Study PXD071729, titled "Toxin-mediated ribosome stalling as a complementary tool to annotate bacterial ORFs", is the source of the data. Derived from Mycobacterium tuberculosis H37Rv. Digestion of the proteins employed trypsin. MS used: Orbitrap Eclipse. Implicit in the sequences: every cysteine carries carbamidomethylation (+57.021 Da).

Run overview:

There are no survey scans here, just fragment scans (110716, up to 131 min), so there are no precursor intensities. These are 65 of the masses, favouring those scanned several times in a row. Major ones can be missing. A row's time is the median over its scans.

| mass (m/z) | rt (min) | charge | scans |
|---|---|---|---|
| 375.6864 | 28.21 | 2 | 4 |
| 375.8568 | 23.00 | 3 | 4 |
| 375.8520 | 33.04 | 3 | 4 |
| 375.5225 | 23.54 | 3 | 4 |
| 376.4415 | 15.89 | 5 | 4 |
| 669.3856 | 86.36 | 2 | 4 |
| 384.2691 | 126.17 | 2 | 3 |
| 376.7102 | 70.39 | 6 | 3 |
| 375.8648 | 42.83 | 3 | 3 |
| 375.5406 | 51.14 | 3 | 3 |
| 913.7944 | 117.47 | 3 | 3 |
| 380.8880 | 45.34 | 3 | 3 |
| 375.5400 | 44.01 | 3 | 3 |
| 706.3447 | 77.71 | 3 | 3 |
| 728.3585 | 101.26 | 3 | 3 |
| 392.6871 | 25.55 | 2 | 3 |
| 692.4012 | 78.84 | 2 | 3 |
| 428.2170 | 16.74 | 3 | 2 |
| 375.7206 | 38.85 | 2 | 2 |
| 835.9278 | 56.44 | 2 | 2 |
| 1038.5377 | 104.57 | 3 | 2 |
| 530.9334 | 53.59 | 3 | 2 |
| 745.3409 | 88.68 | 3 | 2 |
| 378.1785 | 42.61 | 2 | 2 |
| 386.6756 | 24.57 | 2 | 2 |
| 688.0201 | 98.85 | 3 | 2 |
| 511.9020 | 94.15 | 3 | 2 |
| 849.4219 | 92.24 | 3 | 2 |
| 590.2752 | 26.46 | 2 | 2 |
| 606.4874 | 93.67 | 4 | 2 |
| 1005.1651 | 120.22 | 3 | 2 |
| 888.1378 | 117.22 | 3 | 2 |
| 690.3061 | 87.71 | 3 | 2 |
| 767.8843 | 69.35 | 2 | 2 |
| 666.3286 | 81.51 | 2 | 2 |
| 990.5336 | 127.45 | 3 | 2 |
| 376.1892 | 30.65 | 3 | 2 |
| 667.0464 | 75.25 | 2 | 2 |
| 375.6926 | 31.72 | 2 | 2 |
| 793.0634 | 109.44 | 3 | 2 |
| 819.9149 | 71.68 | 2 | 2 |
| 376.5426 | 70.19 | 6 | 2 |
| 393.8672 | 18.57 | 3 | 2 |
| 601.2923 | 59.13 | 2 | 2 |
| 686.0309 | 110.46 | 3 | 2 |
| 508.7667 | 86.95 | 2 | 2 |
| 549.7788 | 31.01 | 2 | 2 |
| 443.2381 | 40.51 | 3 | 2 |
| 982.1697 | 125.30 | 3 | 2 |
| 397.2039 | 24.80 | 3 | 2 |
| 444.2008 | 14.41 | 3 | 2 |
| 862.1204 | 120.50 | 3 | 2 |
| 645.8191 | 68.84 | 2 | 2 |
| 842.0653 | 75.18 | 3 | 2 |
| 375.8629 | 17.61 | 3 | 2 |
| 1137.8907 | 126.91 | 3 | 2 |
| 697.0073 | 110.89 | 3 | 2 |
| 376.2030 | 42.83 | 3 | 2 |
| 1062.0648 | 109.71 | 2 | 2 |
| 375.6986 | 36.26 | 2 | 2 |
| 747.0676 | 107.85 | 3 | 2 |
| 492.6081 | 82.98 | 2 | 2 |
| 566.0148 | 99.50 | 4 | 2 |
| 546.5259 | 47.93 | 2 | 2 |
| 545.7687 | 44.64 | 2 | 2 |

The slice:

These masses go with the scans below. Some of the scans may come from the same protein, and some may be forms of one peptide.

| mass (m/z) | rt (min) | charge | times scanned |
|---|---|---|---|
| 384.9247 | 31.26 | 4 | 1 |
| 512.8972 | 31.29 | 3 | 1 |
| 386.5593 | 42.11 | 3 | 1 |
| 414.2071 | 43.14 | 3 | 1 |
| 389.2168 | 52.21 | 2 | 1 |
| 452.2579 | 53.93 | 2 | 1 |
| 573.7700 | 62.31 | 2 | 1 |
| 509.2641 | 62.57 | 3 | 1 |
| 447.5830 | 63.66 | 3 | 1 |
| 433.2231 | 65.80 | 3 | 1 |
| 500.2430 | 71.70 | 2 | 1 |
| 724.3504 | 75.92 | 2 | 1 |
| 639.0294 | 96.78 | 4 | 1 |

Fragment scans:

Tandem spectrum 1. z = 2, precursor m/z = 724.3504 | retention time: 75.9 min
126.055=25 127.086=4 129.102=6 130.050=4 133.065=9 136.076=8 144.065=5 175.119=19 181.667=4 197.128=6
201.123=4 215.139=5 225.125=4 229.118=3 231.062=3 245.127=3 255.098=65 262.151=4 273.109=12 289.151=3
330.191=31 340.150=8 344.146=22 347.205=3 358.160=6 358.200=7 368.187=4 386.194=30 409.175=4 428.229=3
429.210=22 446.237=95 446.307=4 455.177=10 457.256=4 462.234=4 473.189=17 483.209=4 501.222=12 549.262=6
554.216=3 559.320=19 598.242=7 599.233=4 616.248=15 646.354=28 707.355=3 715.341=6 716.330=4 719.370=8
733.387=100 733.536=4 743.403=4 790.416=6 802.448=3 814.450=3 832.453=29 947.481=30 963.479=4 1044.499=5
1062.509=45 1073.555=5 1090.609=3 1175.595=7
Peptide: [Acetyl]-TELDDVSSLPSSR
Est. probability: 99%
Close rivals: nothing close
Source protein: S-adenosyl-L-methionine-dependent methyltransferase (A4S10_00159, A0A045HS11)
Peak identities:
144.065: b1
175.119: y1
201.123: internal SL
229.118: internal LD
231.062: internal DD
245.127: y2-NH3
255.098: b2-H2O
262.151: y2
273.109: b2
340.150: internal ELD-H2O
344.146: internal LDD
358.160: internal ELD
358.200: a3
368.187: b3-H2O
386.194: b3
428.229: y4-H2O
429.210: y4-NH3
446.237: y4
473.189: internal ELDD
483.209: b4-H2O
501.222: b4
559.320: y5
598.242: b5-H2O
616.248: b5
646.354: y6
715.341: p-H2O++
733.387: y7
814.450: y8-H2O
832.453: y8
947.481: y9
1044.499: y10-H2O
1062.509: y10
1175.595: y11

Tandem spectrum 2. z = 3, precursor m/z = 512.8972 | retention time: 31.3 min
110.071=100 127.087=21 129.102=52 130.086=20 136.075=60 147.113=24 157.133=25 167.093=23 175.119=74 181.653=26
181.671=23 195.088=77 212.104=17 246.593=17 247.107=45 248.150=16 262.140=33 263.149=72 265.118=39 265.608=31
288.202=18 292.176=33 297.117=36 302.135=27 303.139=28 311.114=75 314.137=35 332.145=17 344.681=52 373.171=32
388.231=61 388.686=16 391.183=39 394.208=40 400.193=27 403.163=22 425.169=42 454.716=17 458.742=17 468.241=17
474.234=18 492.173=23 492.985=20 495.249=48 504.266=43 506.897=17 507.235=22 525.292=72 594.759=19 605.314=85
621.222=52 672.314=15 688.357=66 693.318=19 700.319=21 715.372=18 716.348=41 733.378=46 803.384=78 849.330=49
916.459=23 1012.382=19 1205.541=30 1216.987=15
Peptide: HGHCEIDYHNVR
Est. probability: 99%
Close rivals: nothing close
Source protein: Probable acyl-CoA dehydrogenase FadE2 (fadE2, P96831)
Peak identities:
110.071: H immonium
136.075: Y immonium
167.093: a2
175.119: y1
195.088: b2
246.593: b4++
263.149: y4++
311.114: b5++
314.137: b3-H2O
332.145: b3
344.681: y5++
388.231: y3
403.163: internal CEI
425.169: b7++
458.742: y7++
492.173: b4
506.897: p-H2O+++
507.235: p-H2O+++ isotope
525.292: y4
594.759: y9-NH3++
621.222: b5
688.357: y5
700.319: y11++
803.384: y6
849.330: b7
916.459: y7
1012.382: b8
1205.541: y9

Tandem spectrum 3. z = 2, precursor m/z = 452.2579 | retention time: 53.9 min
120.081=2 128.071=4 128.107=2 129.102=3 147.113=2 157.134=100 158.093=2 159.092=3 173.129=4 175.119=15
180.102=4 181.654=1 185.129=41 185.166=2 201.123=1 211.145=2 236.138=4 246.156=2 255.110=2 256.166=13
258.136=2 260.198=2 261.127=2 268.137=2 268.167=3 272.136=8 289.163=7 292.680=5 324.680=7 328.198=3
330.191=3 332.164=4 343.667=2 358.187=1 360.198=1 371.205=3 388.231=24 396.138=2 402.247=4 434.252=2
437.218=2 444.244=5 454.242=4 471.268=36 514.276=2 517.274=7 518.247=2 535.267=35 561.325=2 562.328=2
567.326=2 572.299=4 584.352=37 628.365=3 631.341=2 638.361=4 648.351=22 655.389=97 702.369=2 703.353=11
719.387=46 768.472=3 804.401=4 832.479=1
Peptide: ALALM[Oxidation]VNR
Est. probability: 99%
Close rivals: nothing close
Source protein: Probable acyl-CoA dehydrogenase FadE2 (fadE2, P96831)
Peak identities:
157.134: a2
158.093: y1-NH3
175.119: y1
185.129: b2
236.138: y4-CH4SO++
256.166: b3
261.127: internal LM[Oxidation]
268.137: y4++
272.136: y2-NH3
289.163: y2
292.680: y5-CH4SO++
324.680: y5++
328.198: y6-CH4SO++
332.164: internal ALM[Oxidation]
360.198: y6++
371.205: y3-NH3
388.231: y3
471.268: y4-CH4SO
535.267: y4
584.352: y5-CH4SO
648.351: y5
655.389: y6-CH4SO
702.369: y6-NH3
719.387: y6
768.472: y7-CH4SO
832.479: y7

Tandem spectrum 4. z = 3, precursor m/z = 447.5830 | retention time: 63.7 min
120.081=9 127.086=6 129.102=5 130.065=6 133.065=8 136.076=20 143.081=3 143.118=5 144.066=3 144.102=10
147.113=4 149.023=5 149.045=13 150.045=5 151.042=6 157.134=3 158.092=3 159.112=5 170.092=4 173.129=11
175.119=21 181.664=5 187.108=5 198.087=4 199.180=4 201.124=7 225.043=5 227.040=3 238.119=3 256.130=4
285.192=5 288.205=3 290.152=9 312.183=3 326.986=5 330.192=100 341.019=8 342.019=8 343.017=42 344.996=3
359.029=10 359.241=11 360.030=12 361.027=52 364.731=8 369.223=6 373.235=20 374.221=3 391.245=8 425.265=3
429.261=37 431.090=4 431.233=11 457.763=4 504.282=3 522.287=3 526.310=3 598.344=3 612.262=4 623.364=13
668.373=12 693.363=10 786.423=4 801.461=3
Peptide: VSPGTLYPTLHR
Est. probability: 90%
Close rivals: nothing close
Source protein: Transcriptional regulator Rv3488 (Rv3488, I6X7F9)
Peak identities:
136.076: Y immonium
158.092: y1-NH3
159.112: a2
175.119: y1
187.108: b2
312.183: y2
425.265: y3
526.310: y4
623.364: y5
786.423: y6

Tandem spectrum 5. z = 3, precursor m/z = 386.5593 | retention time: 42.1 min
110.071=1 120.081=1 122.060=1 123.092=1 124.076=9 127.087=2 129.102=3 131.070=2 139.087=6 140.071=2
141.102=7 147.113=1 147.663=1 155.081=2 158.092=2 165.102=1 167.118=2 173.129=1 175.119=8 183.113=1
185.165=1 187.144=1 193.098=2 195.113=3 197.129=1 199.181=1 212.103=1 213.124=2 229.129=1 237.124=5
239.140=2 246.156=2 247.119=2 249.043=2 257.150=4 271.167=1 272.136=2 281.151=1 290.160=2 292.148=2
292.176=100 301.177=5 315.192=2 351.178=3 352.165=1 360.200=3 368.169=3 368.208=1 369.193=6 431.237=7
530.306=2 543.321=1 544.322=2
Peptide: AKIEATIANAR
Est. probability: 90%
Close rivals: nothing close
Source protein: Probable DNA-3-methyladenine glycosylase I TagA (Tag I) (3-methyladenine-DNA glycosylase I, constitutive) (DNA-3-methyladenine glycosidase I) (tagA, O05311)
Peak identities:
158.092: y1-NH3
175.119: y1
183.113: b2-NH3
213.124: b4-NH3++
229.129: y2-NH3
246.156: y2
360.200: y3
431.237: y4
544.322: y5

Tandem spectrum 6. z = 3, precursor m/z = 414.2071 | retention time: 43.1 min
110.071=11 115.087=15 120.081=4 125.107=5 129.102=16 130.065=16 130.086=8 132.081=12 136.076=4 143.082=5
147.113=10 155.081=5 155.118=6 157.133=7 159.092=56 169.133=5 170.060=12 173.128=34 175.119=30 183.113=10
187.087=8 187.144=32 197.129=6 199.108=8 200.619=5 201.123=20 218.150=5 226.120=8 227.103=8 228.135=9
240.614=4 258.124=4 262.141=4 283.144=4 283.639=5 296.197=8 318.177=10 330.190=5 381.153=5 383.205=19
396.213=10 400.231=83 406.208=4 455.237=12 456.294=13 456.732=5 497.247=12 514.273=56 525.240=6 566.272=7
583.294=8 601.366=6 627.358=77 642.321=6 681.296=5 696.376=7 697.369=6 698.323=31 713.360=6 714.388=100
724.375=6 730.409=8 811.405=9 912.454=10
Peptide: AAWTIDQHGNK
Est. probability: 99%
Close rivals: nothing close
Source protein: Probable acyl-CoA dehydrogenase FadE2 (fadE2, P96831)
Peak identities:
110.071: H immonium
115.087: a2
129.102: y1-H2O
130.086: y1-NH3
143.082: b2
147.113: y1
159.092: W immonium
283.639: y5-NH3++
318.177: y3
381.153: internal DQH
406.208: y7++
455.237: y4
456.732: y8++
566.272: y5-NH3
583.294: y5
681.296: y6-NH3
698.323: y6
811.405: y7
912.454: y8
Further peaks fit a co-eluting peptide: LSLNPQR/2 at m/z 414.24, with y1 175.119, b2 201.123, y3 400.231, y4 514.273, y5 627.358, y6 714.388

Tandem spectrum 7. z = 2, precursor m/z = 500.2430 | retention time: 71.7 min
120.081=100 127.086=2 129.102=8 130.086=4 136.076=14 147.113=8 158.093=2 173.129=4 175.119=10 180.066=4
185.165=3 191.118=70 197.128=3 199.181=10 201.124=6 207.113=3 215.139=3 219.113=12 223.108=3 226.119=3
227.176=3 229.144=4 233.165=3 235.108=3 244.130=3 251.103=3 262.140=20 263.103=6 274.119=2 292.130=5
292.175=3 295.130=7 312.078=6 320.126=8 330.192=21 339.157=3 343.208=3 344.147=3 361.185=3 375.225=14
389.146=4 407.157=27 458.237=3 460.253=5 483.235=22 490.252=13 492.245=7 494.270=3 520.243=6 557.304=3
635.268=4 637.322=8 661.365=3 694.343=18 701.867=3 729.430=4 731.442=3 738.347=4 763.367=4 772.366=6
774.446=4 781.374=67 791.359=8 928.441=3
Peptide: AFSGFDIDK
Est. probability: 99%
Close rivals: nothing close
Source protein: Probable DNA-3-methyladenine glycosylase I TagA (Tag I) (3-methyladenine-DNA glycosylase I, constitutive) (DNA-3-methyladenine glycosidase I) (tagA, O05311)
Peak identities:
120.081: F immonium
129.102: y1-H2O
130.086: y1-NH3
147.113: y1
191.118: a2
207.113: internal FS-CO
219.113: b2
235.108: internal FS
244.130: y2-H2O
262.140: y2
263.103: internal FD
274.119: internal FSG-H2O
292.130: internal FSG
320.126: internal GFD
344.147: internal DID
375.225: y3
407.157: internal SGFD
490.252: y4
637.322: y5
694.343: y6
738.347: b7
763.367: y7-H2O
781.374: y7
928.441: y8

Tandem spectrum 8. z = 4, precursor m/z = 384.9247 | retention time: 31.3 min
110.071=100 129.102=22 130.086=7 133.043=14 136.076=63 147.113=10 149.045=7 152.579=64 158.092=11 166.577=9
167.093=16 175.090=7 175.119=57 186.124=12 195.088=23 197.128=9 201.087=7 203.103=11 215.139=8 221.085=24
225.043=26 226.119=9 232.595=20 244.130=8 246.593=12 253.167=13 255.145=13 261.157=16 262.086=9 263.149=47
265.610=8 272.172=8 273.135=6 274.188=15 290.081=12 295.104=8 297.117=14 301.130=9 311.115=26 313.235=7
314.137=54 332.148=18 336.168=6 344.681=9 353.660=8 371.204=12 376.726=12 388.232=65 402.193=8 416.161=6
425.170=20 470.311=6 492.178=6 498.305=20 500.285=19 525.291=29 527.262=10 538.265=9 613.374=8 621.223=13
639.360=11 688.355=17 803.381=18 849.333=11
Same neutral mass as scan 2, in a different charge state and at about the same time. Recurring here: scan 2's b7++, y1, y3, y4, y4++, y5, y5++ and y6.
Peptide: HGHCEIDYHNVR
Est. probability: 99%
Close rivals: nothing close
Source protein: Probable acyl-CoA dehydrogenase FadE2 (fadE2, P96831)
Peak identities:
110.071: H immonium
133.043: C(cam) immonium
136.076: Y immonium
158.092: y1-NH3
166.577: b3++
167.093: a2
175.119: y1
195.088: b2
246.593: b4++
262.086: internal CE-CO
263.149: y4++
273.135: internal YH-CO
274.188: y2
290.081: internal CE
301.130: internal YH
311.115: b5++
314.137: b3-H2O
332.148: b3
336.168: y5-NH3++
344.681: y5++
371.204: y3-NH3
388.232: y3
402.193: y6++
416.161: b7-H2O++
425.170: b7++
492.178: b4
525.291: y4
621.223: b5
688.355: y5
803.381: y6
849.333: b7

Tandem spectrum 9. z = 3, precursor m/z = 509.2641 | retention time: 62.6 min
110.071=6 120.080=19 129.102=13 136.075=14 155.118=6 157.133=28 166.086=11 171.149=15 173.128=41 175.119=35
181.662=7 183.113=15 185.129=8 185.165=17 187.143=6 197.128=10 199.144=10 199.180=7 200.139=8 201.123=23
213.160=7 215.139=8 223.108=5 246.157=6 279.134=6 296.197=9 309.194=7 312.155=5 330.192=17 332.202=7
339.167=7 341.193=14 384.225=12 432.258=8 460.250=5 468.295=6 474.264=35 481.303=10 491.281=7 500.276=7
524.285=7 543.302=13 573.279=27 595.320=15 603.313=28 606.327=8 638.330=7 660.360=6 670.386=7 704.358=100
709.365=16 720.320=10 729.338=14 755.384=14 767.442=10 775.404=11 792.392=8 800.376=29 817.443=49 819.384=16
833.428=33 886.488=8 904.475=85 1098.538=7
Peptide: QVTVGGAIACDIHGK
Est. probability: 90%
Close rivals: nothing close
Source protein: Decaprenylphosphoryl-beta-D-ribose oxidase (dprE1, P9WJF1)
Peak identities:
110.071: H immonium
129.102: y1-H2O
200.139: a2
312.155: b3-NH3
341.193: y3
524.285: b6-H2O
595.320: b7-H2O
729.338: y6
800.376: y7
1098.538: y11

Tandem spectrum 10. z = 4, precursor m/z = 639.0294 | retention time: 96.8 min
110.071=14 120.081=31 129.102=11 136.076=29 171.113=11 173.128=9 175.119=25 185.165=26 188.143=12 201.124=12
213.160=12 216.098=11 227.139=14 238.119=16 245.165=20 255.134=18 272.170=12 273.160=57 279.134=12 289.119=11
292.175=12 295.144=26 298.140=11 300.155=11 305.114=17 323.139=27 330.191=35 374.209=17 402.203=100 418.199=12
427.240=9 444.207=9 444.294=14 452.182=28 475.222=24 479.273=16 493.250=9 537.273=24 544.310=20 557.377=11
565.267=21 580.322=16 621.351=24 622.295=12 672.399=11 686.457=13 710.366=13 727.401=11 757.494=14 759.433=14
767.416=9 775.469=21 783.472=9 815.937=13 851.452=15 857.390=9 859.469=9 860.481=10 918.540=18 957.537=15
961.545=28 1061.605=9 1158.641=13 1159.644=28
Peptide: LSDFM[Oxidation]TEHVFGAEADYDDYRR
Est. probability: 60%
Close rivals: nothing close
Source protein: Probable acyl-CoA dehydrogenase FadE2 (fadE2, P96831), if the peptide is right
Peak identities:
110.071: H immonium
120.081: F immonium
136.076: Y immonium
173.128: a2
175.119: y1
201.124: b2
298.140: b3-H2O
444.207: y6++
857.390: y14++

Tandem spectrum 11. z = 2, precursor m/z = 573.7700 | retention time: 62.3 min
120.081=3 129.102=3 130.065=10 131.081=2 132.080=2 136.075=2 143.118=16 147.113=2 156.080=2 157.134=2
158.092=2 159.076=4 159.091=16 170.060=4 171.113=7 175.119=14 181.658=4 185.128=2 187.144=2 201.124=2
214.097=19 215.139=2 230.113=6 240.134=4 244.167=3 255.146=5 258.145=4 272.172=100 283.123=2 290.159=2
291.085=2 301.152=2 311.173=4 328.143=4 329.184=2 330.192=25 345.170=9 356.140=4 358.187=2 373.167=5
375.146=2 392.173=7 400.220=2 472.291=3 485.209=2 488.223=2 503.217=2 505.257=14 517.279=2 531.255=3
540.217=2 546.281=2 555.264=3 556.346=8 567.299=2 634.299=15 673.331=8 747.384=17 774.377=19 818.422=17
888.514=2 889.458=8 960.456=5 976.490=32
Peptide: WWTSGAADPR
Est. probability: 99%
Close rivals: nothing close
Source protein: Probable acyl-CoA dehydrogenase FadE2 (fadE2, P96831)
Peak identities:
158.092: y1-NH3
159.091: W immonium
175.119: y1
255.146: y2-NH3
272.172: y2
345.170: a2
373.167: b2
673.331: y7
774.377: y8
960.456: y9
Further peaks fit a co-eluting peptide: AVSAALEIGCR/2 at m/z 573.80, with b2 171.113, b3 258.145, b4 329.184, y3 392.173, b5 400.220, y4 505.257, y5 634.299, y6 747.384, y7 818.422, y8 889.458, y9 976.490

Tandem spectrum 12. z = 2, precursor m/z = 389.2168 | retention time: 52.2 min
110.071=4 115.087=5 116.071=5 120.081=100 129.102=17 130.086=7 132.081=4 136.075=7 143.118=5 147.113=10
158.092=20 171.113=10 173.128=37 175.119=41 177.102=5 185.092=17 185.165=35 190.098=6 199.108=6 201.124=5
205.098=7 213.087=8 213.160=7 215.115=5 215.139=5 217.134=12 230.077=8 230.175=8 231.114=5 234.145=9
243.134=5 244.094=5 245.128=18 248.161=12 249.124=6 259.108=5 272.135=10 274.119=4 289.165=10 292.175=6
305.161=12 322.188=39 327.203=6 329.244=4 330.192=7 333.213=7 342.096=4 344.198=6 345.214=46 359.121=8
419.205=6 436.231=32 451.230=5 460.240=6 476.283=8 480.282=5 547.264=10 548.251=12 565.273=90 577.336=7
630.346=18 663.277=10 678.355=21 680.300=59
Peptide: VLEFGGR
Est. probability: 95%
Close rivals: nothing close
Source protein: Decaprenylphosphoryl-beta-D-ribose oxidase (dprE1, P9WJF1)
Peak identities:
120.081: F immonium
158.092: y1-NH3
175.119: y1
177.102: internal FG-CO
185.165: a2
205.098: internal FG
213.160: b2
215.115: y2-NH3
215.139: internal LE-CO
243.134: internal LE
272.135: y3-NH3
289.165: y3
419.205: y4-NH3
436.231: y4
547.264: y5-H2O
548.251: y5-NH3
565.273: y5
678.355: y6

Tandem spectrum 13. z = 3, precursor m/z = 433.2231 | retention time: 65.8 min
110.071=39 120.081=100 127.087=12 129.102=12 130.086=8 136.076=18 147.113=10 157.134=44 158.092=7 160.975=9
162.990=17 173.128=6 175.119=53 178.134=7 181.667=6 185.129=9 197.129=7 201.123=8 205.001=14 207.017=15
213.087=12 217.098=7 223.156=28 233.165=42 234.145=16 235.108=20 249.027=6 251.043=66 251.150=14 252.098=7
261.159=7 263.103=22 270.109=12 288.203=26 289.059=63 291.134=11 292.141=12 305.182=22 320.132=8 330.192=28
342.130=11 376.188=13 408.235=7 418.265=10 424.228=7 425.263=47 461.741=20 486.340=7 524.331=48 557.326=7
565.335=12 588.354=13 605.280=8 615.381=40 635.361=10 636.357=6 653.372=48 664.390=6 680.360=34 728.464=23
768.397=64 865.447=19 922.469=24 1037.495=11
Peptide: IFDGPDEVHLR
Est. probability: 99%
Close rivals: nothing close
Source protein: Probable acyl-CoA dehydrogenase FadE2 (fadE2, P96831)
Peak identities:
110.071: H immonium
120.081: F immonium
158.092: y1-NH3
175.119: y1
213.087: internal PD
223.156: internal HL-CO
233.165: a2
235.108: internal FD-CO
251.150: internal HL
261.159: b2
263.103: internal FD
270.109: internal DGP
288.203: y2
342.130: internal PDE
376.188: b3
408.235: y3-NH3
424.228: y7-H2O++
425.263: y3
461.741: y8++
524.331: y4
635.361: y5-H2O
636.357: y5-NH3
653.372: y5
768.397: y6
865.447: y7
922.469: y8
1037.495: y9

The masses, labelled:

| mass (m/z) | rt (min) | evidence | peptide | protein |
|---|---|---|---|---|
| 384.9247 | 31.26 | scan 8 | HGHCEIDYHNVR | fadE2 |
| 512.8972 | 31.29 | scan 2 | HGHCEIDYHNVR | fadE2 |
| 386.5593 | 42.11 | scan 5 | AKIEATIANAR | tagA |
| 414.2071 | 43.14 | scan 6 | AAWTIDQHGNK | fadE2 |
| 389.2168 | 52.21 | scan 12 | VLEFGGR | dprE1 |
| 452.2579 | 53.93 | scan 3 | ALALM[Oxidation]VNR | fadE2 |
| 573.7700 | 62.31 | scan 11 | WWTSGAADPR | fadE2 |
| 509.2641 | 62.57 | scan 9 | QVTVGGAIACDIHGK | dprE1 |
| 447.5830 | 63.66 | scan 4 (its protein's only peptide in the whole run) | VSPGTLYPTLHR | Rv3488 (rests on one peptide) |
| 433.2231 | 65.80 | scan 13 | IFDGPDEVHLR | fadE2 |
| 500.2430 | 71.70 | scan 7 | AFSGFDIDK | tagA |
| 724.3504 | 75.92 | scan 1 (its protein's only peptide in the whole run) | [Acetyl]-TELDDVSSLPSSR | S-adenosyl-L-methionine-dependent methyltransferase (A0A045HS11) (rests on one peptide) |
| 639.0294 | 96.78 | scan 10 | LSDFM[Oxidation]TEHVFGAEADYDDYRR (uncertain) | fadE2, if the peptide is right |

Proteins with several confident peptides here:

- Scans 2, 3, 6, 8, 11 and 13: 5 peptides of Probable acyl-CoA dehydrogenase FadE2 (fadE2, P96831). These scans cover residues 166-175, 222-233, 272-279, 317-327 and 378-388 of its 407 residues. Scan 10 may belong here too.
- Scans 5 and 7: 2 peptides of Probable DNA-3-methyladenine glycosylase I TagA (Tag I) (3-methyladenine-DNA glycosylase I, constitutive) (DNA-3-methyladenine glycosidase I) (tagA, O05311). These scans cover residues 69-77 and 100-110 of its 204 residues.
- Scans 9 and 12: 2 peptides of Decaprenylphosphoryl-beta-D-ribose oxidase (dprE1, P9WJF1). These scans cover residues 120-134 and 407-413 of its 461 residues.